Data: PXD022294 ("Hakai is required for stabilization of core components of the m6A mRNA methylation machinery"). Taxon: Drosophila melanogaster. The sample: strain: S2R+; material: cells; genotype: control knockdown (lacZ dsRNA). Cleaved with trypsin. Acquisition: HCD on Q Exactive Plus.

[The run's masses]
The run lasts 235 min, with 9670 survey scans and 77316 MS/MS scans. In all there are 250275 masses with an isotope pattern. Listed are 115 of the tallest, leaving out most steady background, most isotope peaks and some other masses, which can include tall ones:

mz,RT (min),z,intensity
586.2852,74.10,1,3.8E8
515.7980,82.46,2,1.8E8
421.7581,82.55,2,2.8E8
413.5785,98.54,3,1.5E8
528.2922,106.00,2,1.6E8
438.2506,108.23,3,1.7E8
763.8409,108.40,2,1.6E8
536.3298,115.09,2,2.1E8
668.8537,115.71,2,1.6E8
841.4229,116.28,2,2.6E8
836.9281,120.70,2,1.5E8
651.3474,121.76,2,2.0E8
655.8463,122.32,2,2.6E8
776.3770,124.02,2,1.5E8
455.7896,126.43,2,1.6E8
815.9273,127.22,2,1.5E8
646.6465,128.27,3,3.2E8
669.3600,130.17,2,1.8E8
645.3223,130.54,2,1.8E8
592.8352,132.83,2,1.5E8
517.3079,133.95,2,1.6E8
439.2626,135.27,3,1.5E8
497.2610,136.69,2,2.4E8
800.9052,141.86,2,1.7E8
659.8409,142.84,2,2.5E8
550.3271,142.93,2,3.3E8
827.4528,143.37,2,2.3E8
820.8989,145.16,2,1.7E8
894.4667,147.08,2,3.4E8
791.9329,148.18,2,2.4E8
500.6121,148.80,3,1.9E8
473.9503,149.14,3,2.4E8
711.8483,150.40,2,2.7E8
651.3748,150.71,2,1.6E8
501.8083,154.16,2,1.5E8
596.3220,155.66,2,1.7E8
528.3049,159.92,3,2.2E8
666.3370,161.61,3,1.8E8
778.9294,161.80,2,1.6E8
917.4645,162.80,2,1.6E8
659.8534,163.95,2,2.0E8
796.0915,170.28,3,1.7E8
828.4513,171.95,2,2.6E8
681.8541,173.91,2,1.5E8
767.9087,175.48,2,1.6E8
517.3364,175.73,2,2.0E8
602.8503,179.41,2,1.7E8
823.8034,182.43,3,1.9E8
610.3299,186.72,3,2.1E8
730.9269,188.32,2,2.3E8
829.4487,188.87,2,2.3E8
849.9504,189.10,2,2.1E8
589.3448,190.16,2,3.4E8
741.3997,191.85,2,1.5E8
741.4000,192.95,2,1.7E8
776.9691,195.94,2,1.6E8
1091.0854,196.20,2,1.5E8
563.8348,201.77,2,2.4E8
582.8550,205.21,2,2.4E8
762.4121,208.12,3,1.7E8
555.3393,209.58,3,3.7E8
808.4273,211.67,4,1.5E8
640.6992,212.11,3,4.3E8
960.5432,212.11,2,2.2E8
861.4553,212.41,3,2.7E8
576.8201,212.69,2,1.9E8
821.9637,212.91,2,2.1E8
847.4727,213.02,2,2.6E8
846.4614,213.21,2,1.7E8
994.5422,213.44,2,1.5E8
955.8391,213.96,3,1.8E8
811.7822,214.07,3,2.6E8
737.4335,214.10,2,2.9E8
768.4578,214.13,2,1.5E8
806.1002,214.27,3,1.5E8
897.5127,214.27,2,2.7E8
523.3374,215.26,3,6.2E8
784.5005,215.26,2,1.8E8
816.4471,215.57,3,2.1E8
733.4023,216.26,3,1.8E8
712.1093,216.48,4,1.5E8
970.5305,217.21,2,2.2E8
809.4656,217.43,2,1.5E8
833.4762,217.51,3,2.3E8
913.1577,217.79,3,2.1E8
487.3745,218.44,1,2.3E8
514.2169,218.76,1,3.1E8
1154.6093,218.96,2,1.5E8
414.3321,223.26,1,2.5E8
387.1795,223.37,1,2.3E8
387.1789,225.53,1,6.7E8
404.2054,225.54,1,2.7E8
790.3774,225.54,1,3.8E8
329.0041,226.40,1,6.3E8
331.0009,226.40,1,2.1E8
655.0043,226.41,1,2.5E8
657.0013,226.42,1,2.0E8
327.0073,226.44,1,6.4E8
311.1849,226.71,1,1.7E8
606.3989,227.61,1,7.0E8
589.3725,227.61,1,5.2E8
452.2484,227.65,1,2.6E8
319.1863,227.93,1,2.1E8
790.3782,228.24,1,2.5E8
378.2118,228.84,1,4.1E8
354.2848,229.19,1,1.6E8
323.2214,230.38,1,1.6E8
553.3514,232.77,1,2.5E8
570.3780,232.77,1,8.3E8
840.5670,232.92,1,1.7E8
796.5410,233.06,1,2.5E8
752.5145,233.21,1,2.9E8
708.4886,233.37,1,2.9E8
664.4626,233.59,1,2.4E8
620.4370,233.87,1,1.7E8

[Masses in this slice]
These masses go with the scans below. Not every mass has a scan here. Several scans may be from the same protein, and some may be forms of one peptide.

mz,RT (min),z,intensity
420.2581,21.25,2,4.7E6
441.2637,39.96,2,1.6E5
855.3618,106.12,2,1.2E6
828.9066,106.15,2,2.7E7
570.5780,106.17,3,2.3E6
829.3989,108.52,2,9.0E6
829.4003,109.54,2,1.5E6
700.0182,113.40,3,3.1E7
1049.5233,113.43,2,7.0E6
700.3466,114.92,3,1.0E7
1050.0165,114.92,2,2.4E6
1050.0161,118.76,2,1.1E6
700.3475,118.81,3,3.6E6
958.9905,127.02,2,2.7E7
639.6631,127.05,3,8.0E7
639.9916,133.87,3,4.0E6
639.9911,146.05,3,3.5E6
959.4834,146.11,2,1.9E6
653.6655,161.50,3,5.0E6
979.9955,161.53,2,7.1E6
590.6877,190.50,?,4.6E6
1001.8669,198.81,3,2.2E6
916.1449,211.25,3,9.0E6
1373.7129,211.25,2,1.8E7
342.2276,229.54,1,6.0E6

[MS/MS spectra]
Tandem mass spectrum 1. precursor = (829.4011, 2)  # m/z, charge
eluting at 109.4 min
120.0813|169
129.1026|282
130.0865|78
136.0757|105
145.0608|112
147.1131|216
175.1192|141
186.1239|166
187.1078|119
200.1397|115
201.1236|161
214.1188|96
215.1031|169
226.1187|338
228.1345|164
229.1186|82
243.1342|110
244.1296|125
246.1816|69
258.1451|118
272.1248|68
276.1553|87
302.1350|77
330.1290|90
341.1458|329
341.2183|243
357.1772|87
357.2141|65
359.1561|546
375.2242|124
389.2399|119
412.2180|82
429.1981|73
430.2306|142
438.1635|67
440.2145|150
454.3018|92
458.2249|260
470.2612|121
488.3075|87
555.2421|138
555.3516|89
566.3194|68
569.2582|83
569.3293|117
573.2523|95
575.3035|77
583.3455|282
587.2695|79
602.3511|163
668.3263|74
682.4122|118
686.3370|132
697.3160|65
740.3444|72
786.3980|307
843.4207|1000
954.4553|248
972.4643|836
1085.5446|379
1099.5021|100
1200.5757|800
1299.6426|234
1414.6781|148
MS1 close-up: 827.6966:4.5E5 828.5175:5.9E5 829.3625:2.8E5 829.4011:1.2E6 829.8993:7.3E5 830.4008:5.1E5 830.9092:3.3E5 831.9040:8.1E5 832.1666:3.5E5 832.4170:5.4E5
Rank 1: GSVDVDIQ(deam)GPNGEIEK
ID confidence: 99%
Assignments: y_1 at 147.1131; y_2 at 276.1553; y_3 at 389.2399; y_5 at 575.3035; y_7 at 786.3980; y_8 at 843.4207; y_9 at 972.4643; y_10 at 1085.5446; y_11 at 1200.5757; y_12 at 1299.6426; y_13 at 1414.6781; b_2 at 145.0608; b_3 at 244.1296; b_4 at 359.1561; b_5 at 458.2249; b_6 at 573.2523; b_7 at 686.3370; y_1-H2O at 129.1026; y_1-NH3 at 130.0865; y_2-H2O at 258.1451; y_9-H2O at 954.4553; b_3-H2O at 226.1187; b_4-H2O at 341.1458; b_5-H2O at 440.2145; b_6-H2O at 555.2421; b_7-H2O at 668.3263; a_5 at 430.2306; int SV at 187.1078; int DI-CO at 201.1236; int VD at 215.1031; int DI at 229.1186; int IQ(deam) at 243.1342; int SVD at 302.1350; int DVD at 330.1290; int VDVD at 429.1981

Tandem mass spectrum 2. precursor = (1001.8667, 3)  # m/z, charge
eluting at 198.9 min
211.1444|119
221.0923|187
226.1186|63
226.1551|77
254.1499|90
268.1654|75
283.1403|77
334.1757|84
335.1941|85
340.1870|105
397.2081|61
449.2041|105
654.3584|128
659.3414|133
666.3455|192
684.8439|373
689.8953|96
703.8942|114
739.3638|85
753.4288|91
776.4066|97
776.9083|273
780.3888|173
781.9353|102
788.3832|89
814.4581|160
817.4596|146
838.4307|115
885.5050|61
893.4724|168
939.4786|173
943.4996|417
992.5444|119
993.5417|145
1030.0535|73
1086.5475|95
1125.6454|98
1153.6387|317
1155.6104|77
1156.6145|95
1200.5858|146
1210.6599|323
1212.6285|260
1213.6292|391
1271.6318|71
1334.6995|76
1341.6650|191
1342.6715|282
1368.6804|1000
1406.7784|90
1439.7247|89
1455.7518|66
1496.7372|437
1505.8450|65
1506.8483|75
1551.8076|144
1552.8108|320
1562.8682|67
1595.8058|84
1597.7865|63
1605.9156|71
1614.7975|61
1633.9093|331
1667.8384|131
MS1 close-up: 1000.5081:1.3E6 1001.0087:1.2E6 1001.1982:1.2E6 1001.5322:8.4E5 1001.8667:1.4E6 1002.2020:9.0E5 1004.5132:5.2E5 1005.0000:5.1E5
Rank 1: VRAYGPGIEPIGPVVGAPANFTVETFSAGK selected as M+2
ID confidence: 99%
Assignments: y_7 at 739.3638; y_8 at 838.4307; y_9 at 939.4786; y_10 at 1086.5475; y_11 at 1200.5858; y_12 at 1271.6318; y_13 at 1368.6804; y_13++ at 684.8439; y_14 at 1439.7247; y_15 at 1496.7372; y_16 at 1595.8058; y_21++ at 1030.0535; b_8 at 814.4581; b_9 at 943.4996; b_11 at 1153.6387; b_12 at 1210.6599; b_13++ at 654.3584; b_14 at 1406.7784; b_14++ at 703.8942; b_15 at 1505.8450; b_15++ at 753.4288; b_16 at 1562.8682; b_16++ at 781.9353; b_17 at 1633.9093; b_17++ at 817.4596; a_11 at 1125.6454; a_17 at 1605.9156; int PI at 211.1444; int YG at 221.0923; int GAP at 226.1186; int GPV at 254.1499; int PGI at 268.1654; int PAN at 283.1403; int IEP at 340.1870; int PGIE at 397.2081; b_15 13C at 1506.8483

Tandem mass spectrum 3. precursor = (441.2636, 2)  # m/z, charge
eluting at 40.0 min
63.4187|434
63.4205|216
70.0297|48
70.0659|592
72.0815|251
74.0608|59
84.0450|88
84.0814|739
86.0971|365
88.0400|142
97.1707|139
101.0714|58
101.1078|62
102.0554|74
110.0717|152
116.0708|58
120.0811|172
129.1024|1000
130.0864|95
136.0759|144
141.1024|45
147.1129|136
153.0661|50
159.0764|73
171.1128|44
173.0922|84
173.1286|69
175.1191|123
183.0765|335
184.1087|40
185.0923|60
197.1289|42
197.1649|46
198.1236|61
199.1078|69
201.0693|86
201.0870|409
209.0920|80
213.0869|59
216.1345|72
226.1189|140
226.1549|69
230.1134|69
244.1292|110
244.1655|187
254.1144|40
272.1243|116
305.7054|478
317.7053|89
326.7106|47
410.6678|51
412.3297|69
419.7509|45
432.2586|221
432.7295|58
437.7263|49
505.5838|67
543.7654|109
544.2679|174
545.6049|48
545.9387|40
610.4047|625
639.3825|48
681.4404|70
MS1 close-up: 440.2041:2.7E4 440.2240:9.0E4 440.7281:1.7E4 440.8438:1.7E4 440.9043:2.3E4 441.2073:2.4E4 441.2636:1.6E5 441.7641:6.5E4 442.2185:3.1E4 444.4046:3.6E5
Rank 1: (ac)-TGAPLRPK
ID confidence: 80%
Assignments: y_1 at 147.1129; y_2 at 244.1655; y_5 at 610.4047; y_5++ at 305.7054; y_6 at 681.4404; b_2 at 201.0870; b_3 at 272.1243; y_1-H2O at 129.1024; y_1-NH3 at 130.0864; y_2-H2O at 226.1549; b_2-H2O at 183.0765; b_3-H2O at 254.1144; a_1 at 116.0708; a_2 at 173.0922; a_3 at 244.1292; prec-H2O++ at 432.2586; int GAP at 226.1189; P immonium at 70.0659; T immonium at 74.0608; K-NH3 immonium at 84.0814; L/I immonium at 86.0971; K immonium at 101.1078

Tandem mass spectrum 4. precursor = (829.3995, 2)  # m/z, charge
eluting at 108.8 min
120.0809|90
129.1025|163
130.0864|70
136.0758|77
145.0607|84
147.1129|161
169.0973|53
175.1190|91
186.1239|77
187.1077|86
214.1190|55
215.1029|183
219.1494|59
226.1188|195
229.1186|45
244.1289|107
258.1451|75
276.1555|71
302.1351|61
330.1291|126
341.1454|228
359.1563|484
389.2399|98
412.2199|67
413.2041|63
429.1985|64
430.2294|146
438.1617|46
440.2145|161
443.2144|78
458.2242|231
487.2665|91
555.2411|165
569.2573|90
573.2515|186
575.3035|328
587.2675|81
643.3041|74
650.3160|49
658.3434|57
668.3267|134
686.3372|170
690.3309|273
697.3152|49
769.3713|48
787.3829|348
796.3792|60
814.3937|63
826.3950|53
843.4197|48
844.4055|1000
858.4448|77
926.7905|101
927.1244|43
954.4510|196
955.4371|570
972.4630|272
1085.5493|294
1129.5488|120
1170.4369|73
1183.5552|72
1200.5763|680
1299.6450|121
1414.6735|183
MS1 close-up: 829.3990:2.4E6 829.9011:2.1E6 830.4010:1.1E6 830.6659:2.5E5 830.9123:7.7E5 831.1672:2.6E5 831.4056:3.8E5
Same precursor as scan 1. A modification may sit on another residue here, which would move the fragments between the two sites. Recurring here: scan 1's y_2, y_3, y_5, y_9, y_10, y_11, y_12 and y_13.
Rank 1: GSVDVDIQGPN(deam)GEIEK
ID confidence: 99%
Assignments: y_1 at 147.1129; y_2 at 276.1555; y_3 at 389.2399; y_5 at 575.3035; y_6 at 690.3309; y_7 at 787.3829; y_8 at 844.4055; y_9 at 972.4630; y_10 at 1085.5493; y_11 at 1200.5763; y_12 at 1299.6450; y_13 at 1414.6735; b_2 at 145.0607; b_3 at 244.1289; b_4 at 359.1563; b_5 at 458.2242; b_6 at 573.2515; b_7 at 686.3372; b_8 at 814.3937; y_1-H2O at 129.1025; y_1-NH3 at 130.0864; y_2-H2O at 258.1451; y_7-H2O at 769.3713; y_8-H2O at 826.3950; y_9-H2O at 954.4510; y_9-NH3 at 955.4371; y_11-NH3 at 1183.5552; b_3-H2O at 226.1188; b_4-H2O at 341.1454; b_5-H2O at 440.2145; b_6-H2O at 555.2411; b_7-H2O at 668.3267; b_8-H2O at 796.3792; a_5 at 430.2294; a_7 at 658.3434; int SV-H2O at 169.0973; int SV at 187.1077; int VD at 215.1029; int DI at 229.1186; int SVD at 302.1351; int DVD at 330.1291; int VDVD at 429.1985; int DVDI at 443.2144

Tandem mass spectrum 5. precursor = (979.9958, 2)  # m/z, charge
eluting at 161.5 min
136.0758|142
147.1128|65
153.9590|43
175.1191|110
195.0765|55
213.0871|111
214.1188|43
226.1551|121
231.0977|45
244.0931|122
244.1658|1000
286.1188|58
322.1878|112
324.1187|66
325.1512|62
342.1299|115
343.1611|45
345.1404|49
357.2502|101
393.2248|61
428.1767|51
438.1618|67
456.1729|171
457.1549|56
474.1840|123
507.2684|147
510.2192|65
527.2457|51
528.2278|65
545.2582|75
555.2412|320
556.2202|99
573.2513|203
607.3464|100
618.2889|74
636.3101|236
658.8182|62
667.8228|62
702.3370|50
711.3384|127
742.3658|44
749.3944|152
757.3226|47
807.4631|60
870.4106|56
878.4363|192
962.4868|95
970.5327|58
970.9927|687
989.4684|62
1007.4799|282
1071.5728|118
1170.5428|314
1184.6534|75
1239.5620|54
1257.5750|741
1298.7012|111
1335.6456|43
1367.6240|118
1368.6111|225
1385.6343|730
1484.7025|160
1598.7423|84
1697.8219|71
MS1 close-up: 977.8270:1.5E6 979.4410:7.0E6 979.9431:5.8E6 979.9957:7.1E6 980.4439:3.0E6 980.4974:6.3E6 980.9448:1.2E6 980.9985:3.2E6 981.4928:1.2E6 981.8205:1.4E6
Rank 1: (ac)-FNNDKNLTYTVSYIPK
ID confidence: 90%
Assignments: y_1 at 147.1128; y_2 at 244.1658; y_3 at 357.2502; y_5 at 607.3464; y_7 at 807.4631; y_8 at 970.5327; y_9 at 1071.5728; y_10 at 1184.6534; y_11 at 1298.7012; b_8 at 989.4684; y_2-H2O at 226.1551; b_2-H2O at 286.1188; b_6-H2O at 757.3226; b_7-H2O at 870.4106; b_10-H2O++ at 618.2889; b_11-H2O++ at 667.8228; b_12-H2O++ at 711.3384; b_14-H2O at 1697.8219; prec-H2O++ at 970.9927; Y immonium at 136.0758

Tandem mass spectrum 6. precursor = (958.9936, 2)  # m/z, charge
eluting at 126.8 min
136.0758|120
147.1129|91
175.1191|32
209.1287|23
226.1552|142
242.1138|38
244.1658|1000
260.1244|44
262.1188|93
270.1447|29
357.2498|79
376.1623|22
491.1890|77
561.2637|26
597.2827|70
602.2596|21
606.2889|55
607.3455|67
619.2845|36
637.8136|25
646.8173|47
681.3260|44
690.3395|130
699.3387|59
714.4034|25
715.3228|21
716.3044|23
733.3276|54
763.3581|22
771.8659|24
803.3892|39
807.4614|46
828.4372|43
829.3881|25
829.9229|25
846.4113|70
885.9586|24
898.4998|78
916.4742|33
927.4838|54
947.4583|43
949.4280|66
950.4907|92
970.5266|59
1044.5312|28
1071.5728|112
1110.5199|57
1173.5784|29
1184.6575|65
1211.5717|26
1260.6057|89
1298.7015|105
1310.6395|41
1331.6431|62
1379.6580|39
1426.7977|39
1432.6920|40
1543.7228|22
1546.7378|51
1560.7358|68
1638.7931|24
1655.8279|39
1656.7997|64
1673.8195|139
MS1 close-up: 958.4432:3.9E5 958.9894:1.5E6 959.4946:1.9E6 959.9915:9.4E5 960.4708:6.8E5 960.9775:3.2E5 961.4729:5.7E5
Against scan 5, this peptide measures about 42.00 Da lighter. Recurring here: that scan's y_2, y_3, y_5, y_7, y_8, y_9, y_10 and y_11. Moved by the same mass: scan 5's b_8 to 947.4583.
Rank 1: FNNDKNLTYTVSYIPK
ID confidence: 99%
Assignments: y_1 at 147.1129; y_2 at 244.1658; y_3 at 357.2498; y_5 at 607.3455; y_7 at 807.4614; y_8 at 970.5266; y_9 at 1071.5728; y_10 at 1184.6575; y_11 at 1298.7015; y_12 at 1426.7977; y_14++ at 828.4372; b_2 at 262.1188; b_3 at 376.1623; b_4 at 491.1890; b_5 at 619.2845; b_6 at 733.3276; b_7 at 846.4113; b_8 at 947.4583; b_9 at 1110.5199; b_10 at 1211.5717; b_10++ at 606.2889; b_11 at 1310.6395; b_12++ at 699.3387; b_13 at 1560.7358; b_14 at 1673.8195; y_2-H2O at 226.1552; b_5-NH3 at 602.2596; b_6-H2O at 715.3228; b_6-NH3 at 716.3044; b_7-NH3 at 829.3881; b_10-H2O++ at 597.2827; b_11-H2O++ at 646.8173; b_12-H2O at 1379.6580; b_12-H2O++ at 690.3395; b_13-H2O++ at 771.8659; b_14-NH3 at 1656.7997; Y immonium at 136.0758

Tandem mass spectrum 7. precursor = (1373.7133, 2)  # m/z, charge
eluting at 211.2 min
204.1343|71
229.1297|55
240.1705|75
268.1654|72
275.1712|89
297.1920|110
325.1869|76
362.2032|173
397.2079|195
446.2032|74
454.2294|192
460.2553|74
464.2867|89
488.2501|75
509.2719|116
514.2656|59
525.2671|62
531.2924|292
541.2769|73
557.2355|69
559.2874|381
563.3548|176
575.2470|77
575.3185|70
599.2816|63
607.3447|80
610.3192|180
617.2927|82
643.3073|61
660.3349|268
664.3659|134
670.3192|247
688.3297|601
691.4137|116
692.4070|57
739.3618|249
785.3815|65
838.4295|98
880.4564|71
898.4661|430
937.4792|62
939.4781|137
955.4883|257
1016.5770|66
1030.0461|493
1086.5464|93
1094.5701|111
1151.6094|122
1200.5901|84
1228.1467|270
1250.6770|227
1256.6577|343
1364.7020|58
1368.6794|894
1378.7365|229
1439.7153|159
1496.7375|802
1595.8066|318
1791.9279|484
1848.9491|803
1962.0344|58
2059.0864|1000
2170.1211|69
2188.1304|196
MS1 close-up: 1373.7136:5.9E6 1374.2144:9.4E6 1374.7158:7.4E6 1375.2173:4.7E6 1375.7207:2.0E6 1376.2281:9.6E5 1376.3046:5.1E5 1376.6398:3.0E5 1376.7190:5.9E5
Rank 1: AYGPGIEPIGPVVGAPANFTVETFSAGK
ID confidence: 99%
Assignments: y_2 at 204.1343; y_3 at 275.1712; y_4 at 362.2032; y_5 at 509.2719; y_6 at 610.3192; y_7 at 739.3618; y_8 at 838.4295; y_9 at 939.4781; y_10 at 1086.5464; y_11 at 1200.5901; y_13 at 1368.6794; y_14 at 1439.7153; y_15 at 1496.7375; y_16 at 1595.8066; y_18 at 1791.9279; y_19 at 1848.9491; y_20 at 1962.0344; y_21 at 2059.0864; y_21++ at 1030.0461; y_22 at 2188.1304; y_22++ at 1094.5701; y_25++ at 1228.1467; y_26++ at 1256.6577; b_5 at 446.2032; b_6 at 559.2874; b_7 at 688.3297; b_8 at 785.3815; b_9 at 898.4661; b_10 at 955.4883; b_12 at 1151.6094; b_13 at 1250.6770; b_15 at 1378.7365; y_22-H2O at 2170.1211; b_6-H2O at 541.2769; b_7-H2O at 670.3192; b_9-H2O at 880.4564; b_10-H2O at 937.4792; a_6 at 531.2924; a_7 at 660.3349; prec-H2O++ at 1364.7020; int PGI at 268.1654; int GPGI at 325.1869; int PGIE at 397.2079; int PIGPV at 464.2867; int PIGPVV at 563.3548; int PGIEPI at 607.3447

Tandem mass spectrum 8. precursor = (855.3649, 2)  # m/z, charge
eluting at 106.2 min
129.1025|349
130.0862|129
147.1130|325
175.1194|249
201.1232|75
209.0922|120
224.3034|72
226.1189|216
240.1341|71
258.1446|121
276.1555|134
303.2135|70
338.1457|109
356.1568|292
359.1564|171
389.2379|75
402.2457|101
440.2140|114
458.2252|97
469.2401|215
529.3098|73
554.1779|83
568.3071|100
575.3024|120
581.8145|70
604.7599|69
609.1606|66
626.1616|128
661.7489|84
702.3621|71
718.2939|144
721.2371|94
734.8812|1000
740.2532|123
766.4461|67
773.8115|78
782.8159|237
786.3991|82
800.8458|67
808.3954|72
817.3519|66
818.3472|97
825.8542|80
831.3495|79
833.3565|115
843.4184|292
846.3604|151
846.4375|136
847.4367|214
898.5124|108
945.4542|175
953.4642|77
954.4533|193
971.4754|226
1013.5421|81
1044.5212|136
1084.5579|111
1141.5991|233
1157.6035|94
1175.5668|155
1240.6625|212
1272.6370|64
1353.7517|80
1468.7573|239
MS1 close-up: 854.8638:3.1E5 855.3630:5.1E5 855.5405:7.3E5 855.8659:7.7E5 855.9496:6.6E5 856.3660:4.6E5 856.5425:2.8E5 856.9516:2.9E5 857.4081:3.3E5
Compared with scan 1, the neutral mass is about 51.93 Da heavier. Recurring here: that scan's b_4, b_5, y_1, y_2, y_3, y_5, y_7 and y_8.
Rank 1: GSVDVDIQGPNGEIEK + an iron(III) ion in place of three protons (+52.911 Da) (site open)
ID confidence: 90%
Assignments: y_1 at 147.1130; y_2 at 276.1555; y_3 at 389.2379; y_5 at 575.3024; y_7 at 786.3991; y_8 at 843.4184; y_9 at 971.4754; y_10 at 1084.5579; b_4 at 359.1564; b_5 at 458.2252; b_6 at 626.1616; y_1-H2O at 129.1025; y_1-NH3 at 130.0862; y_2-H2O at 258.1446; y_9-H2O at 953.4642; y_9-NH3 at 954.4533; y_15-NH3++ at 818.3472; b_3-H2O at 226.1189; b_5-H2O at 440.2140; b_7-H2O at 721.2371; prec-H2O++ at 846.3604

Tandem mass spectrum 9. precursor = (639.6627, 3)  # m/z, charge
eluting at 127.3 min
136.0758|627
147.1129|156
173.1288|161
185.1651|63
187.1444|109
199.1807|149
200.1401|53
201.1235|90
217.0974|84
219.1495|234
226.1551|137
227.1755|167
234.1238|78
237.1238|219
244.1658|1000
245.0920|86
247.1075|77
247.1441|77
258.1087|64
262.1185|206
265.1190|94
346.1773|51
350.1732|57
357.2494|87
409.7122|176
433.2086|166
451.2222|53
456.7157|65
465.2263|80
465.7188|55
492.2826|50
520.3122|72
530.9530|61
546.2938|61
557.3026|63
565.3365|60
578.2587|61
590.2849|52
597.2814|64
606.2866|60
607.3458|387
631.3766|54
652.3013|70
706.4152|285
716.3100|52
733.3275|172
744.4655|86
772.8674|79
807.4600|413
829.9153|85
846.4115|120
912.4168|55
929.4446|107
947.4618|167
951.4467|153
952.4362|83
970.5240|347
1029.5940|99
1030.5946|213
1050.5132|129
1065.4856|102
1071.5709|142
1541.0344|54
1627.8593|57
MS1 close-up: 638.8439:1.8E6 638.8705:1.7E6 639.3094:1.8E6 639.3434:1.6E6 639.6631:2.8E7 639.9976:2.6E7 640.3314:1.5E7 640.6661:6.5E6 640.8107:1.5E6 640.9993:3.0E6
The same neutral mass as scan 6, in a different charge state and at about the same time. Shared peaks include scan 6's b_10++, y_1, y_2, y_3, y_5, y_7, y_8 and y_9.
Rank 1: FNNDKNLTYTVSYIPK
ID confidence: 99%
Assignments: y_1 at 147.1129; y_2 at 244.1658; y_3 at 357.2494; y_4 at 520.3122; y_5 at 607.3458; y_6 at 706.4152; y_7 at 807.4600; y_8 at 970.5240; y_9 at 1071.5709; b_2 at 262.1185; b_6 at 733.3275; b_7 at 846.4115; b_8 at 947.4618; b_10++ at 606.2866; y_2-H2O at 226.1551; b_2-NH3 at 245.0920; b_8-H2O at 929.4446; b_8-H2O++ at 465.2263; b_8-NH3++ at 465.7188; b_10-H2O++ at 597.2814; a_2 at 234.1238; int TV-CO at 173.1288; int TV at 201.1235; int TY-CO at 237.1238; int TY-H2O at 247.1075; int TY at 265.1190; int VSY at 350.1732; int YTVS at 451.2222; Y immonium at 136.0758

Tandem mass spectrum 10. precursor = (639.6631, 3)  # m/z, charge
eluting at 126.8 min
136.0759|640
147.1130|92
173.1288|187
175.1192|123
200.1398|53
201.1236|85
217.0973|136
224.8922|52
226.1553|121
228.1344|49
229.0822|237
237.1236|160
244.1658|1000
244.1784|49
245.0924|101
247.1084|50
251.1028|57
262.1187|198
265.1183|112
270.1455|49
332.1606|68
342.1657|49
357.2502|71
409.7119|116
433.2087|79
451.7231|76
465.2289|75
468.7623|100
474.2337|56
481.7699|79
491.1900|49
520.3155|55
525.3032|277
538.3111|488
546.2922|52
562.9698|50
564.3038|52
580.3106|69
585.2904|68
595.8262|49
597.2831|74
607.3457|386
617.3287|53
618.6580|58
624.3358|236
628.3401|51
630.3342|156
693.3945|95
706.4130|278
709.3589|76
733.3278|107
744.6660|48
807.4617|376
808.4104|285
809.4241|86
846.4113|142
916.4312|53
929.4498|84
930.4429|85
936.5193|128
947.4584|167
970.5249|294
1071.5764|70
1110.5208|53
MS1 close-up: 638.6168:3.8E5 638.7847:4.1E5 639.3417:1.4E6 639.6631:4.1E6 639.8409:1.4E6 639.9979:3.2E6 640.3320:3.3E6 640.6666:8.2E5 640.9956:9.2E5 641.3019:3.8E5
Same precursor as scan 9 and at about the same time. Shared peaks include scan 9's y_2, y_3, y_4, y_5, y_6, y_7, y_8 and y_9.
Rank 1: FNNDKNLTYTVSYIPK
ID confidence: 99%
Assignments: y_1 at 147.1130; y_2 at 244.1658; y_3 at 357.2502; y_4 at 520.3155; y_5 at 607.3457; y_6 at 706.4130; y_7 at 807.4617; y_8 at 970.5249; y_9 at 1071.5764; b_2 at 262.1187; b_4 at 491.1900; b_6 at 733.3278; b_7 at 846.4113; b_8 at 947.4584; b_8++ at 474.2337; b_9 at 1110.5208; y_2-H2O at 226.1553; b_2-NH3 at 245.0924; b_8-H2O at 929.4498; b_8-H2O++ at 465.2289; b_10-H2O++ at 597.2831; int TV-CO at 173.1288; int NL-CO at 200.1398; int TV at 201.1236; int NL at 228.1344; int TY-CO at 237.1236; int TY-H2O at 247.1084; int SY at 251.1028; int TY at 265.1183; Y immonium at 136.0759

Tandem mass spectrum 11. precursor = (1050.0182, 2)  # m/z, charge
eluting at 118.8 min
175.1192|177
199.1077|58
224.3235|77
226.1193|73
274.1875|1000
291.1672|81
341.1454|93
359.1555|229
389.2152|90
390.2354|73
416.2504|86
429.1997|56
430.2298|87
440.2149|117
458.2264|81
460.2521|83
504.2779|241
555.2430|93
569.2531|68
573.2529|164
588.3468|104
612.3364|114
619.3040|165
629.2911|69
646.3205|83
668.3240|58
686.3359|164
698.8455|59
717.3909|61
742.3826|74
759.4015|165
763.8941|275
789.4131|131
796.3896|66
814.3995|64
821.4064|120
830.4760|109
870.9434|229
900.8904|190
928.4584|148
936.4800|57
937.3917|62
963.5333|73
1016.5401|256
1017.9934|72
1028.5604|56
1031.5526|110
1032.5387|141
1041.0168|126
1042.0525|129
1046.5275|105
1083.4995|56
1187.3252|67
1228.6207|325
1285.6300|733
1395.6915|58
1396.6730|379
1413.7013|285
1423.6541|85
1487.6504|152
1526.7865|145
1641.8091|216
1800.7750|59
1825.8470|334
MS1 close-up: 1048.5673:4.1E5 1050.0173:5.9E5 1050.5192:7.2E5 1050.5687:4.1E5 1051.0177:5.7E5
Relative to scan 1, the neutral mass is about 441.23 Da heavier. Recurring here: that scan's b_4, b_5, b_6 and b_7. Shifted by that mass: that scan's y_1 to 588.3468 (y_5 here), y_2 to 717.3909 (y_6 here), y_3 to 830.4760 (y_7 here), y_5 to 1016.5401 (y_9 here), y_9 to 1413.7013 (y_13 here).
Rank 1: GSVDVDIQGPN(deam)GEIEKADVR
ID confidence: 98%
Assignments: y_1 at 175.1192; y_2 at 274.1875; y_3 at 389.2152; y_4 at 460.2521; y_5 at 588.3468; y_6 at 717.3909; y_7 at 830.4760; y_9 at 1016.5401; y_11 at 1228.6207; y_12 at 1285.6300; y_13 at 1413.7013; y_14 at 1526.7865; y_14++ at 763.8941; y_15 at 1641.8091; y_15++ at 821.4064; y_16++ at 870.9434; y_17++ at 928.4584; b_4 at 359.1555; b_5 at 458.2264; b_6 at 573.2529; b_7 at 686.3359; b_8 at 814.3995; b_11 at 1083.4995; b_18 at 1825.8470; y_13-H2O at 1395.6915; y_13-NH3 at 1396.6730; y_13-NH3++ at 698.8455; b_3-H2O at 226.1193; b_4-H2O at 341.1454; b_5-H2O at 440.2149; b_6-H2O at 555.2430; b_7-H2O at 668.3240; b_8-H2O at 796.3896; a_5 at 430.2298; prec-H2O++ at 1041.0168; int VDVD at 429.1997

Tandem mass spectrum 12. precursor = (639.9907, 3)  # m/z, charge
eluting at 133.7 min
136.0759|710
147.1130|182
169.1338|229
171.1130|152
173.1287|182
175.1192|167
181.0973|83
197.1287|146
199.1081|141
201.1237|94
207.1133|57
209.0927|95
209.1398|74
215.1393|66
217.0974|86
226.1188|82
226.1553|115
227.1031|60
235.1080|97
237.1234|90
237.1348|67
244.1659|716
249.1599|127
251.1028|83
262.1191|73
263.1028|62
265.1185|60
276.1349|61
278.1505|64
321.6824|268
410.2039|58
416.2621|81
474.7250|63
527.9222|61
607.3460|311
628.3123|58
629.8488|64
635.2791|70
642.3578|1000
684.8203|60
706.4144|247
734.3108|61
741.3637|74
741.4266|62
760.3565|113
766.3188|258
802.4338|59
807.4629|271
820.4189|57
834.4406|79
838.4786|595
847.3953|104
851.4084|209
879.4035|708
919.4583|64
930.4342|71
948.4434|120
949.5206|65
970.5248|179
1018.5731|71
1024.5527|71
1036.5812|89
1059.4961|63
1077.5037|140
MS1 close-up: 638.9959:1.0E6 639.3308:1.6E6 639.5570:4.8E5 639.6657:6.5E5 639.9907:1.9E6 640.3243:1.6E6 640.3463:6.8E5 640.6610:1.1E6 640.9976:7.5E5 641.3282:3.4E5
Rank 1: FN(deam)NDKNLTYTVSYIPK
ID confidence: 40%
Alternative assignments: FNNDKN(deam)LTYTVSYIPK - 30%; FNN(deam)DKNLTYTVSYIPK - 25%
The doubt is over which residue is modified.
Assignments for the first candidate: y_1 at 147.1130; y_2 at 244.1659; y_5 at 607.3460; y_6 at 706.4144; y_7 at 807.4629; y_8 at 970.5248; b_2 at 263.1028; b_6 at 734.3108; b_7 at 847.3953; b_8 at 948.4434; b_8++ at 474.7250; y_2-H2O at 226.1553; b_8-H2O at 930.4342; a_2 at 235.1080; Y immonium at 136.0759

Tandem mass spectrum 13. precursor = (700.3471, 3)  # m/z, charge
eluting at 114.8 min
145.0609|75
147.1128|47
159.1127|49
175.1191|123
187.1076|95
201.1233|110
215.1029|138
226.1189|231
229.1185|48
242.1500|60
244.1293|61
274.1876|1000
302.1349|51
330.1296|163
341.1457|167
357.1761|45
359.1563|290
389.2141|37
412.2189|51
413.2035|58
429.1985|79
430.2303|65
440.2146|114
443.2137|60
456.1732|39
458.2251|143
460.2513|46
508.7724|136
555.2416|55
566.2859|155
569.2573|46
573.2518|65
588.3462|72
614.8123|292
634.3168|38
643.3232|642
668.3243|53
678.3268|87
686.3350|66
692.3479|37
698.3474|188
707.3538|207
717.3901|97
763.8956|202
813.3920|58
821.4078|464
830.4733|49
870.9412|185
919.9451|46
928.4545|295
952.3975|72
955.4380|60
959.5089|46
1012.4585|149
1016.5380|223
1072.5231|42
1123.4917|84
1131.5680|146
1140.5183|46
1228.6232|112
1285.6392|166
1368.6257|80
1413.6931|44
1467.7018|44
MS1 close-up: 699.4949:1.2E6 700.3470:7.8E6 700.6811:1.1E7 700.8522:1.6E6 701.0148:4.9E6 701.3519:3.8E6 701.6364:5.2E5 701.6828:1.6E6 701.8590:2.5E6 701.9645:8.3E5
The same neutral mass as scan 11, in a different charge state, but 4 min earlier. Shared peaks include that scan's y_9, y_11, y_12, y_13, y_14++, y_15++, y_16++ and y_17++.
Rank 1: GSVDVDIQGPN(deam)GEIEKADVR
ID confidence: 99%
Assignments: y_1 at 175.1191; y_2 at 274.1876; y_3 at 389.2141; y_4 at 460.2513; y_5 at 588.3462; y_6 at 717.3901; y_7 at 830.4733; y_8 at 959.5089; y_9 at 1016.5380; y_9++ at 508.7724; y_10 at 1131.5680; y_10++ at 566.2859; y_11 at 1228.6232; y_11++ at 614.8123; y_12 at 1285.6392; y_12++ at 643.3232; y_13 at 1413.6931; y_13++ at 707.3538; y_14++ at 763.8956; y_15++ at 821.4078; y_16++ at 870.9412; y_17++ at 928.4545; b_2 at 145.0609; b_3 at 244.1293; b_4 at 359.1563; b_5 at 458.2251; b_6 at 573.2518; b_7 at 686.3350; b_12 at 1140.5183; y_12-H2O++ at 634.3168; y_13-H2O++ at 698.3474; y_17-NH3++ at 919.9451; b_3-H2O at 226.1189; b_4-H2O at 341.1457; b_5-H2O at 440.2146; b_6-H2O at 555.2416; b_7-H2O at 668.3243; b_12-NH3 at 1123.4917; a_5 at 430.2303; int SV-CO at 159.1127; int SV at 187.1076; int DI-CO at 201.1233; int VD at 215.1029; int DI at 229.1185; int IQ at 242.1500; int SVD at 302.1349; int DVD at 330.1296; int DIQ at 357.1761; int VDVD at 429.1985; int DVDI at 443.2137

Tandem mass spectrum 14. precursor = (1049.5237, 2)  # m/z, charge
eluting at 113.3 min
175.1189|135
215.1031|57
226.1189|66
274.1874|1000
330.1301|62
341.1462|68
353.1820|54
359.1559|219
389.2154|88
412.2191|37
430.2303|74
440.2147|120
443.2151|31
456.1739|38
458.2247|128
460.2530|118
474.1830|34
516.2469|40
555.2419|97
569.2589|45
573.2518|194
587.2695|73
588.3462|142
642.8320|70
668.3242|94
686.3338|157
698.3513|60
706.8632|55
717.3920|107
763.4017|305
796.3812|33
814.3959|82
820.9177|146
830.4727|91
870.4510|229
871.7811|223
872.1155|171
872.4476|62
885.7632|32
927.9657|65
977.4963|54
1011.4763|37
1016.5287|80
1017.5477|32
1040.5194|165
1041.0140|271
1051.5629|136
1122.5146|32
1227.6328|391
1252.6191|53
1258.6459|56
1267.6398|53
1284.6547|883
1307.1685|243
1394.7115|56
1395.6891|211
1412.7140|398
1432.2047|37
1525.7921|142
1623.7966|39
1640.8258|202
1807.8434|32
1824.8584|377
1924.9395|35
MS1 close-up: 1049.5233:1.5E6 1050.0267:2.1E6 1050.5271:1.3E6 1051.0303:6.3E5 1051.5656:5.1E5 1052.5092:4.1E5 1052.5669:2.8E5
Against scan 13, this peptide measures about 0.99 Da lighter. Shared peaks include that scan's y_1, y_2, y_3, y_4, y_5, y_6, y_7 and y_9. Shifted by that mass, divided by the ion's charge: scan 13's y_11 to 1227.6328, y_12 to 1284.6547, y_12++ to 642.8320, y_13 to 1412.7140, y_13++ to 706.8632.
Rank 1: GSVDVDIQGPNGEIEKADVR
ID confidence: 99%
Assignments: y_1 at 175.1189; y_2 at 274.1874; y_3 at 389.2154; y_4 at 460.2530; y_5 at 588.3462; y_6 at 717.3920; y_7 at 830.4727; y_9 at 1016.5287; y_11 at 1227.6328; y_12 at 1284.6547; y_12++ at 642.8320; y_13 at 1412.7140; y_13++ at 706.8632; y_14 at 1525.7921; y_14++ at 763.4017; y_15 at 1640.8258; y_15++ at 820.9177; y_16++ at 870.4510; y_17++ at 927.9657; y_18++ at 977.4963; b_4 at 359.1559; b_5 at 458.2247; b_6 at 573.2518; b_7 at 686.3338; b_8 at 814.3959; b_18 at 1824.8584; y_12-NH3 at 1267.6398; y_13-H2O at 1394.7115; y_13-NH3 at 1395.6891; y_13-NH3++ at 698.3513; y_15-NH3 at 1623.7966; b_3-H2O at 226.1189; b_4-H2O at 341.1462; b_5-H2O at 440.2147; b_6-H2O at 555.2419; b_7-H2O at 668.3242; b_8-H2O at 796.3812; b_12-NH3 at 1122.5146; b_18-NH3 at 1807.8434; a_5 at 430.2303; prec-H2O++ at 1040.5194; prec-NH3++ at 1041.0140; int VD at 215.1031; int DVD at 330.1301; int DVDI at 443.2151

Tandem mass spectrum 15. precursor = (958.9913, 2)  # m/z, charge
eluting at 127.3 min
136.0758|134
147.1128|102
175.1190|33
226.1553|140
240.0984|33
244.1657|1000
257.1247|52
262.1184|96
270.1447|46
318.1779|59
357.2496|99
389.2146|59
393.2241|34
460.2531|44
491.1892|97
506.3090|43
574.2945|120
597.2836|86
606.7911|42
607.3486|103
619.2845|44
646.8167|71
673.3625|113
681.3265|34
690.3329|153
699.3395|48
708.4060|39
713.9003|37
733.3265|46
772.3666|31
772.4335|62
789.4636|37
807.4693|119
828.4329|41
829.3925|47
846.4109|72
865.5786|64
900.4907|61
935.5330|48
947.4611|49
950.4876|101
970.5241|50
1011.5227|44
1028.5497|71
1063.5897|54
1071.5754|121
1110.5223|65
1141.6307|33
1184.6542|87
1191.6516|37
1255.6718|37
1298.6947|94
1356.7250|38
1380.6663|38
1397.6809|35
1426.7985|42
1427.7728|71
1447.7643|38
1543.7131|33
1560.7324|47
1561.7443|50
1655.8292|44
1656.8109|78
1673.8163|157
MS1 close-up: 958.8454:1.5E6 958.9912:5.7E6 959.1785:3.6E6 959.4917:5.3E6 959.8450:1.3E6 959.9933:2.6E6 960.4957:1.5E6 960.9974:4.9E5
The same neutral mass as scan 10, at another charge and at about the same time. Shared peaks include scan 10's b_9, y_1, y_2, y_3, y_5, y_7, y_8 and y_9.
Rank 1: FNNDKNLTYTVSYIPK
ID confidence: 99%
Assignments: y_1 at 147.1128; y_2 at 244.1657; y_3 at 357.2496; y_5 at 607.3486; y_7 at 807.4693; y_8 at 970.5241; y_9 at 1071.5754; y_10 at 1184.6542; y_11 at 1298.6947; y_12 at 1426.7985; y_12++ at 713.9003; y_14++ at 828.4329; b_2 at 262.1184; b_4 at 491.1892; b_5 at 619.2845; b_6 at 733.3265; b_7 at 846.4109; b_8 at 947.4611; b_9 at 1110.5223; b_12 at 1397.6809; b_12++ at 699.3395; b_13 at 1560.7324; b_14 at 1673.8163; y_2-H2O at 226.1553; b_7-NH3 at 829.3925; b_10-H2O++ at 597.2836; b_11-H2O++ at 646.8167; b_12-H2O++ at 690.3329; b_13-NH3 at 1543.7131; Y immonium at 136.0758; b_13 13C at 1561.7443

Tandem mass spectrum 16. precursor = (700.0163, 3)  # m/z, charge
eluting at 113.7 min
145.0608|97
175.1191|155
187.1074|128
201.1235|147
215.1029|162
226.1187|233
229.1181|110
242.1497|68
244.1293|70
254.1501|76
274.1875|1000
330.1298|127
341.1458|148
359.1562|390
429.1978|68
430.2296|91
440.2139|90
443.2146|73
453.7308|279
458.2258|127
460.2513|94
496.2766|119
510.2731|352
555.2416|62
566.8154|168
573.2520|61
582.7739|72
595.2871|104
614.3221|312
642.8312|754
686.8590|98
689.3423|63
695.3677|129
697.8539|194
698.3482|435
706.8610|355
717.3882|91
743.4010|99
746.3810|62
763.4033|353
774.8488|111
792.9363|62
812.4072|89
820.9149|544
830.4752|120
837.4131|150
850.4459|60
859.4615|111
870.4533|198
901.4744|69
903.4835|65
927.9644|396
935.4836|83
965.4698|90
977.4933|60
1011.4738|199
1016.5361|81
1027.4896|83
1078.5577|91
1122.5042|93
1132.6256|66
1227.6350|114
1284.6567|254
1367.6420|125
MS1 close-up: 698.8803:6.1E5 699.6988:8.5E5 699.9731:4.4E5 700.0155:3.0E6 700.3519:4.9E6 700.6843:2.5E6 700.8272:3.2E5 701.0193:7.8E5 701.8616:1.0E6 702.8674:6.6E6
Same neutral mass as scan 14, at another charge and at about the same time. Shared peaks include scan 14's y_12, y_12++, y_13++, y_14++, y_15++, y_16++, y_17++ and y_18++.
Rank 1: GSVDVDIQGPNGEIEKADVR
ID confidence: 99%
Assignments: y_1 at 175.1191; y_2 at 274.1875; y_4 at 460.2513; y_6 at 717.3882; y_7 at 830.4752; y_9 at 1016.5361; y_11 at 1227.6350; y_11++ at 614.3221; y_12 at 1284.6567; y_12++ at 642.8312; y_13++ at 706.8610; y_14++ at 763.4033; y_15++ at 820.9149; y_16++ at 870.4533; y_17++ at 927.9644; y_18++ at 977.4933; b_2 at 145.0608; b_3 at 244.1293; b_4 at 359.1562; b_5 at 458.2258; b_6 at 573.2520; y_13-H2O++ at 697.8539; y_13-NH3++ at 698.3482; y_15-NH3++ at 812.4072; b_3-H2O at 226.1187; b_4-H2O at 341.1458; b_5-H2O at 440.2139; b_6-H2O at 555.2416; b_12-NH3 at 1122.5042; a_5 at 430.2296; int SV at 187.1074; int DI-CO at 201.1235; int VD at 215.1029; int DI at 229.1181; int IQ at 242.1497; int DVD at 330.1298; int VDVD at 429.1978; int DVDI at 443.2146

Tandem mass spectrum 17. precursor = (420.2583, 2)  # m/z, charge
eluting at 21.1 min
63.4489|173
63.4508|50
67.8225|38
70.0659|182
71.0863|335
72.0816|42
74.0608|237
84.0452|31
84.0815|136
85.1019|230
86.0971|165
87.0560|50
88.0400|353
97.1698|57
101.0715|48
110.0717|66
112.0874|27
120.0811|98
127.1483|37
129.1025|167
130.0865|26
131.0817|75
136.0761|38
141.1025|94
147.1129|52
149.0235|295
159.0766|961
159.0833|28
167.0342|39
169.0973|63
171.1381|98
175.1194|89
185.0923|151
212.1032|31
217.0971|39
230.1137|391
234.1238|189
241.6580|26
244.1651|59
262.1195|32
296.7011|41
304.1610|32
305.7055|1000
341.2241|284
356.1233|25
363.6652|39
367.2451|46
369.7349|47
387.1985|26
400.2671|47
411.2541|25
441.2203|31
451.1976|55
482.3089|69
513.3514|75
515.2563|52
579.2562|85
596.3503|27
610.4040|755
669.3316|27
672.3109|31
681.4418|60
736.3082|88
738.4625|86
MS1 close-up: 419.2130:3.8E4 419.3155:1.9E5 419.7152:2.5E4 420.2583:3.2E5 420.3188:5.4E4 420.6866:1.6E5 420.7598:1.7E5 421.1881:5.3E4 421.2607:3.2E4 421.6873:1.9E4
Rank 1: TGAPLRPK
ID confidence: 99%
Assignments: y_1 at 147.1129; y_2 at 244.1651; y_3 at 400.2671; y_4 at 513.3514; y_5 at 610.4040; y_5++ at 305.7055; y_6 at 681.4418; y_6++ at 341.2241; y_7 at 738.4625; y_7++ at 369.7349; b_2 at 159.0766; b_3 at 230.1137; b_6 at 596.3503; y_1-H2O at 129.1025; y_1-NH3 at 130.0865; b_3-H2O at 212.1032; a_1 at 74.0608; a_2 at 131.0817; prec-H2O++ at 411.2541; int AP-CO at 141.1025; int AP at 169.0973; int PLR at 367.2451; P immonium at 70.0659; K-NH3 immonium at 84.0815; L/I immonium at 86.0971; R-NH3 immonium at 112.0874

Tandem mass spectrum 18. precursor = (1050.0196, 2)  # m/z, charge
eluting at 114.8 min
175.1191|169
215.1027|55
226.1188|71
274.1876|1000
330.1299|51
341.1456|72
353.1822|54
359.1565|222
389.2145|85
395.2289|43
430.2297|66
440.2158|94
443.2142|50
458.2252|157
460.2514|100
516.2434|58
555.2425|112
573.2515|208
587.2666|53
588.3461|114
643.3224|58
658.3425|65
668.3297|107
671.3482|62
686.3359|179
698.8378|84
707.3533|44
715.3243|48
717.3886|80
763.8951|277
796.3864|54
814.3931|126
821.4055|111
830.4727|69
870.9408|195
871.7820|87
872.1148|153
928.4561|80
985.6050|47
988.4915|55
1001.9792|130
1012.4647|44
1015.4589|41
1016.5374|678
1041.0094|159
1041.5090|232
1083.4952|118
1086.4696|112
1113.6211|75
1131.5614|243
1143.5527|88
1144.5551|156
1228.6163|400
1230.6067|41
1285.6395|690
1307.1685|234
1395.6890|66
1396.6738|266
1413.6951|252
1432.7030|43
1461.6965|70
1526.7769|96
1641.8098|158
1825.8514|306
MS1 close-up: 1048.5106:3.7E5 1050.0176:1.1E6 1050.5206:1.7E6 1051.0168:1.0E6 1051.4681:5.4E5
The same precursor as scan 11, but 4 min earlier. Shared peaks include that scan's y_12, y_13, y_14, y_14++, y_15, y_15++, y_16++ and y_17++.
Rank 1: GSVDVDIQGPN(deam)GEIEKADVR
ID confidence: 99%
Assignments: y_1 at 175.1191; y_2 at 274.1876; y_3 at 389.2145; y_4 at 460.2514; y_5 at 588.3461; y_6 at 717.3886; y_7 at 830.4727; y_9 at 1016.5374; y_10 at 1131.5614; y_11 at 1228.6163; y_12 at 1285.6395; y_12++ at 643.3224; y_13 at 1413.6951; y_13++ at 707.3533; y_14 at 1526.7769; y_14++ at 763.8951; y_15 at 1641.8098; y_15++ at 821.4055; y_16++ at 870.9408; y_17++ at 928.4561; b_4 at 359.1565; b_5 at 458.2252; b_6 at 573.2515; b_7 at 686.3359; b_8 at 814.3931; b_11 at 1083.4952; b_18 at 1825.8514; y_13-H2O at 1395.6890; y_13-NH3 at 1396.6738; y_13-NH3++ at 698.8378; b_3-H2O at 226.1188; b_4-H2O at 341.1456; b_5-H2O at 440.2158; b_6-H2O at 555.2425; b_7-H2O at 668.3297; b_8-H2O at 796.3864; a_5 at 430.2297; a_7 at 658.3425; prec-H2O++ at 1041.0094; prec-NH3++ at 1041.5090; int VD at 215.1027; int DVD at 330.1299; int DVDI at 443.2142

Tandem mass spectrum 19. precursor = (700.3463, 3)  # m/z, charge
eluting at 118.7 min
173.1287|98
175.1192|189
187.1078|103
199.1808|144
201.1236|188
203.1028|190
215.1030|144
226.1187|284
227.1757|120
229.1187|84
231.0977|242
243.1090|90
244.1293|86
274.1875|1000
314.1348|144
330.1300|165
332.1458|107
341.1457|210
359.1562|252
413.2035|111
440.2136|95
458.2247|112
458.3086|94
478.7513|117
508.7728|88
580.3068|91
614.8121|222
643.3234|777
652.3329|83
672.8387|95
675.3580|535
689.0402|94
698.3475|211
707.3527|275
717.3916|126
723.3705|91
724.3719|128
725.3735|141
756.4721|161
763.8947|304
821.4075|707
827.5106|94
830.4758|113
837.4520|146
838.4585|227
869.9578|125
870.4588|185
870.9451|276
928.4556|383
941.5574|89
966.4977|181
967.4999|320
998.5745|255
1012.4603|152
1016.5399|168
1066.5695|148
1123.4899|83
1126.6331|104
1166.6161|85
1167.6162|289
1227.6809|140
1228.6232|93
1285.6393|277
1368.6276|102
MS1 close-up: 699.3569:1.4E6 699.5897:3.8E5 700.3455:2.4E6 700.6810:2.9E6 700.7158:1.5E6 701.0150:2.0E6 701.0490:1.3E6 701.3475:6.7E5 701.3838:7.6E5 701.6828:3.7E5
The same precursor as scan 13, but 4 min later. The peaks in common include that scan's y_11++, y_12, y_12++, y_13++, y_14++, y_15++, y_16++ and y_17++.
Rank 1: GSVDVDIQGPN(deam)GEIEKADVR
ID confidence: 95%
Assignments: y_1 at 175.1192; y_2 at 274.1875; y_6 at 717.3916; y_7 at 830.4758; y_9 at 1016.5399; y_9++ at 508.7728; y_11 at 1228.6232; y_11++ at 614.8121; y_12 at 1285.6393; y_12++ at 643.3234; y_13++ at 707.3527; y_14++ at 763.8947; y_15++ at 821.4075; y_16++ at 870.9451; y_17++ at 928.4556; y_18+++ at 652.3329; b_3 at 244.1293; b_4 at 359.1562; b_5 at 458.2247; y_13-H2O++ at 698.3475; b_3-H2O at 226.1187; b_4-H2O at 341.1457; b_5-H2O at 440.2136; b_12-NH3 at 1123.4899; int SV at 187.1078; int DI-CO at 201.1236; int VD at 215.1030; int DI at 229.1187; int DVD at 330.1300

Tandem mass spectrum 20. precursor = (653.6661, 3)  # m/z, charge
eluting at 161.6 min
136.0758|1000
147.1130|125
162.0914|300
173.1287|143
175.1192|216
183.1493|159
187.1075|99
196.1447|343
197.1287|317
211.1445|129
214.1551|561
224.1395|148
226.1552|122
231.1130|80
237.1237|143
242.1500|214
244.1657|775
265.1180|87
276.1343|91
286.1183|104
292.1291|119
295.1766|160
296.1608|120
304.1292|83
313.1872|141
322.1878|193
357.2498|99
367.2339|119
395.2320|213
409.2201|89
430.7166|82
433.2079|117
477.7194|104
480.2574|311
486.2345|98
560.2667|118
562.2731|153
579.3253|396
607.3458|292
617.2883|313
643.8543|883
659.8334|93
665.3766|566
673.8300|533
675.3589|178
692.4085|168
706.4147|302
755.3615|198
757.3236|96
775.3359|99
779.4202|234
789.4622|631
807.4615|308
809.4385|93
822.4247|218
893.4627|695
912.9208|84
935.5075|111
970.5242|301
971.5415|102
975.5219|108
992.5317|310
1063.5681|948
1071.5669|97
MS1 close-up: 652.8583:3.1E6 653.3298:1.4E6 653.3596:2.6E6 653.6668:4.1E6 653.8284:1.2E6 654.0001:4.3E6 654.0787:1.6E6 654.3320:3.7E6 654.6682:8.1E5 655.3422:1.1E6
The same neutral mass as scan 5, in a different charge state and at about the same time. The peaks in common include scan 5's y_1, y_2, y_3, y_5, y_7, y_8 and y_9.
Rank 1: (ac)-FNNDKNLTYTVSYIPK
ID confidence: 90%
Assignments: y_1 at 147.1130; y_2 at 244.1657; y_3 at 357.2498; y_5 at 607.3458; y_6 at 706.4147; y_7 at 807.4615; y_8 at 970.5242; y_9 at 1071.5669; b_2 at 304.1292; b_6 at 775.3359; y_2-H2O at 226.1552; y_7-H2O++ at 395.2320; b_2-H2O at 286.1183; b_6-H2O at 757.3236; b_8-H2O++ at 486.2345; a_1 at 162.0914; a_2 at 276.1343; Y immonium at 136.0758

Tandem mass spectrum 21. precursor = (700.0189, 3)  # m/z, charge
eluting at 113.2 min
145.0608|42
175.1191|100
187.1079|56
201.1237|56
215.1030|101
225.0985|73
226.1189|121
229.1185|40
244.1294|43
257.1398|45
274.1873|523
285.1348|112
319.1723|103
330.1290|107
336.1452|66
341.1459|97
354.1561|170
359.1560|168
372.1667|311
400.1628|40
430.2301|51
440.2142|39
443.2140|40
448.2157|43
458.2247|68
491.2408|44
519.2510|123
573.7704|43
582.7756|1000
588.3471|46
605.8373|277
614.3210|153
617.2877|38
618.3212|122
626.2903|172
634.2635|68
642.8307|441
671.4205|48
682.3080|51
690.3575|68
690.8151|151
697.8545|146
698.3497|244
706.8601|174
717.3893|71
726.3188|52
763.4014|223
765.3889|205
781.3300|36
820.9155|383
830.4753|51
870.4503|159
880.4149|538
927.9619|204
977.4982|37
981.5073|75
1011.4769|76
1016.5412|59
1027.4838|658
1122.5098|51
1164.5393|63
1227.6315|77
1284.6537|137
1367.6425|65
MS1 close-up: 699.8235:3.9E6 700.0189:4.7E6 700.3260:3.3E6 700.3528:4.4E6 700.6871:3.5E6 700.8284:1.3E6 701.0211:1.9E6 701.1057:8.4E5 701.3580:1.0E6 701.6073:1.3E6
The same neutral mass as scan 14, in a different charge state and at about the same time. Shared peaks include that scan's y_12, y_12++, y_13++, y_14++, y_15++, y_16++, y_17++ and y_18++.
Rank 1: GSVDVDIQGPNGEIEKADVR
ID confidence: 99%
Assignments: y_1 at 175.1191; y_2 at 274.1873; y_5 at 588.3471; y_6 at 717.3893; y_7 at 830.4753; y_9 at 1016.5412; y_11 at 1227.6315; y_11++ at 614.3210; y_12 at 1284.6537; y_12++ at 642.8307; y_13++ at 706.8601; y_14++ at 763.4014; y_15++ at 820.9155; y_16++ at 870.4503; y_17++ at 927.9619; y_18++ at 977.4982; b_2 at 145.0608; b_3 at 244.1294; b_4 at 359.1560; b_5 at 458.2247; y_13-H2O++ at 697.8545; y_13-NH3++ at 698.3497; b_3-H2O at 226.1189; b_4-H2O at 341.1459; b_5-H2O at 440.2142; b_12-NH3 at 1122.5098; a_5 at 430.2301; int SV at 187.1079; int DI-CO at 201.1237; int VD at 215.1030; int DI at 229.1185; int DVD at 330.1290; int DVDI at 443.2140

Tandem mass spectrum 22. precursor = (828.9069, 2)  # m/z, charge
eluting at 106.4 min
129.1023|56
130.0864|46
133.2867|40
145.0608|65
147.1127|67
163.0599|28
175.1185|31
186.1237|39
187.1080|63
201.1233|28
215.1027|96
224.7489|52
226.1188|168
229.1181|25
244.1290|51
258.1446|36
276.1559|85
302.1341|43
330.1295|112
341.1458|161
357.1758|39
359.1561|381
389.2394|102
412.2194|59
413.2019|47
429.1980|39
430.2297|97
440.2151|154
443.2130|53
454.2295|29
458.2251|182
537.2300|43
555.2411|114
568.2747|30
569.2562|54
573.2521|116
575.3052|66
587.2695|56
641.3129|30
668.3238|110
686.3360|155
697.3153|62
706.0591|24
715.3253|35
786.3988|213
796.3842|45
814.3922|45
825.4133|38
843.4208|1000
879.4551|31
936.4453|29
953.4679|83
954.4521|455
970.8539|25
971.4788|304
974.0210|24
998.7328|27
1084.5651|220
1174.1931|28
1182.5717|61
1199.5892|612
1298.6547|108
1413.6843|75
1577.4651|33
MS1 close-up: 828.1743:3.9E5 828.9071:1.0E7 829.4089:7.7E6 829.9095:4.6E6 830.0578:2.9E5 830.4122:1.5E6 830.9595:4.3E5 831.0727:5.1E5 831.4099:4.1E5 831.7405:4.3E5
Compared with scan 4, this peptide measures about 0.99 Da lighter. Recurring here: scan 4's b_5, b_6, b_7, b_8, y_1, y_2, y_3 and y_5. Shifted by that mass: scan 4's y_7 to 786.3988, y_8 to 843.4208, y_9 to 971.4788, y_10 to 1084.5651, y_11 to 1199.5892.
Rank 1: GSVDVDIQGPNGEIEK
ID confidence: 99%
Assignments: y_1 at 147.1127; y_2 at 276.1559; y_3 at 389.2394; y_5 at 575.3052; y_7 at 786.3988; y_8 at 843.4208; y_9 at 971.4788; y_10 at 1084.5651; y_11 at 1199.5892; y_12 at 1298.6547; y_13 at 1413.6843; b_2 at 145.0608; b_3 at 244.1290; b_4 at 359.1561; b_5 at 458.2251; b_6 at 573.2521; b_7 at 686.3360; b_8 at 814.3922; y_1-H2O at 129.1023; y_1-NH3 at 130.0864; y_2-H2O at 258.1446; y_8-H2O at 825.4133; y_9-H2O at 953.4679; y_9-NH3 at 954.4521; y_11-NH3 at 1182.5717; b_3-H2O at 226.1188; b_4-H2O at 341.1458; b_5-H2O at 440.2151; b_6-H2O at 555.2411; b_7-H2O at 668.3238; b_8-H2O at 796.3842; a_5 at 430.2297; int SV at 187.1080; int DI-CO at 201.1233; int VD at 215.1027; int DI at 229.1181; int SVD at 302.1341; int DVD at 330.1295; int DIQ at 357.1758; int VDVD at 429.1980; int DVDI at 443.2130

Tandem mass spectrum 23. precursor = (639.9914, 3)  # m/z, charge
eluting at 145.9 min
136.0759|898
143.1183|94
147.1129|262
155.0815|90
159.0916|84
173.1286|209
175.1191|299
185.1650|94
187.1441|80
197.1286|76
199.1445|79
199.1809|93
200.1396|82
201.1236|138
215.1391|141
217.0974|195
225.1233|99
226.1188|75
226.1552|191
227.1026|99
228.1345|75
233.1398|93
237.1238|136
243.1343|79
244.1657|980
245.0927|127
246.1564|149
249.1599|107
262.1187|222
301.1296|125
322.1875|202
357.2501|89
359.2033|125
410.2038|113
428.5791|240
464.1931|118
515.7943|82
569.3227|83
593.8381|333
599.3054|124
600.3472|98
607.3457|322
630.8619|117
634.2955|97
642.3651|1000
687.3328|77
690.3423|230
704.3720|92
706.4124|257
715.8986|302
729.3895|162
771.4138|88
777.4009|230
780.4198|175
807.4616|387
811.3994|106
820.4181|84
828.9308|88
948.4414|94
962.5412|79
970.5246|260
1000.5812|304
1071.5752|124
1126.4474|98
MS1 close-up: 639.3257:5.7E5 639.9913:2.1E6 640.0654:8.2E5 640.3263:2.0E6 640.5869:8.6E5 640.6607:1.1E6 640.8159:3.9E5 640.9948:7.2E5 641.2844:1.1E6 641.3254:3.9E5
Against scan 6, this peptide measures about 0.98 Da heavier. The peaks in common include scan 6's b_2, y_1, y_2, y_3, y_5, y_7, y_8 and y_9. Shifted by that mass, divided by the ion's charge: scan 6's b_8 to 948.4414, y_14++ to 828.9308.
Rank 1: FNN(deam)DKNLTYTVSYIPK
ID confidence: 85%
Alternative assignments: FNNDKN(deam)LTYTVSYIPK - 10%
The doubt is over which residue is modified.
Assignments for the first candidate: y_1 at 147.1129; y_2 at 244.1657; y_3 at 357.2501; y_5 at 607.3457; y_6 at 706.4124; y_7 at 807.4616; y_8 at 970.5246; y_9 at 1071.5752; y_13++ at 771.4138; y_14++ at 828.9308; b_2 at 262.1187; b_8 at 948.4414; y_2-H2O at 226.1552; y_14-NH3++ at 820.4181; b_2-NH3 at 245.0927; Y immonium at 136.0759

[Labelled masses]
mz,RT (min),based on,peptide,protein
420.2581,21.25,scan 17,TGAPLRPK,cher
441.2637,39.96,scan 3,(ac)-TGAPLRPK (uncertain),"cher, if the peptide is right"
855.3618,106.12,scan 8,"GSVDVDIQGPNGEIEK plus an iron(III) ion in place of three protons (+52.911 Da), site not determined",cher
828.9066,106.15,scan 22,GSVDVDIQGPNGEIEK,cher
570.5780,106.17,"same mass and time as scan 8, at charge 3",GSVDVDIQGPNGEIEK + an iron(III) ion in place of three protons (+52.911 Da) (site open),cher
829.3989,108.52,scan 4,GSVDVDIQGPN(deam)GEIEK,cher
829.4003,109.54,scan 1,GSVDVDIQ(deam)GPNGEIEK,cher
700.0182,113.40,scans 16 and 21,GSVDVDIQGPNGEIEKADVR,cher
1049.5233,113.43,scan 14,GSVDVDIQGPNGEIEKADVR,cher
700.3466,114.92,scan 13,GSVDVDIQGPN(deam)GEIEKADVR,cher
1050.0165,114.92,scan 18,GSVDVDIQGPN(deam)GEIEKADVR,cher
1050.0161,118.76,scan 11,GSVDVDIQGPN(deam)GEIEKADVR,cher
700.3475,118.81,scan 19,GSVDVDIQGPN(deam)GEIEKADVR,cher
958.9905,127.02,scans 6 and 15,FNNDKNLTYTVSYIPK,cher
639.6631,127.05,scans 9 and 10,FNNDKNLTYTVSYIPK,cher
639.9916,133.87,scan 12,FN(deam)NDKNLTYTVSYIPK (site uncertain),cher
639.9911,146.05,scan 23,FNN(deam)DKNLTYTVSYIPK (site uncertain),cher
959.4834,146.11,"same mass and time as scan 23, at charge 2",FNN(deam)DKNLTYTVSYIPK (site uncertain),cher
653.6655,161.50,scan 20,(ac)-FNNDKNLTYTVSYIPK,cher
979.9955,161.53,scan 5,(ac)-FNNDKNLTYTVSYIPK,cher
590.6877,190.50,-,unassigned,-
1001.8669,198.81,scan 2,VRAYGPGIEPIGPVVGAPANFTVETFSAGK selected as M+2,cher
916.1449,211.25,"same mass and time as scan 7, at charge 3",AYGPGIEPIGPVVGAPANFTVETFSAGK,cher
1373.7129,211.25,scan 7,AYGPGIEPIGPVVGAPANFTVETFSAGK,cher
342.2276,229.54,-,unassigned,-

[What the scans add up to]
- Scans 1, 2, 4, 5, 6, 7, 8, 9, 10, 11, 12, 13, 14, 15, 16, 17, 18, 19, 20, 21, 22 and 23: 6 peptides of Filamin-A (cher, Q9VEN1). These scans cover residues 244-251 and 257-322 of its 2210 residues. Scan 3 may belong here too.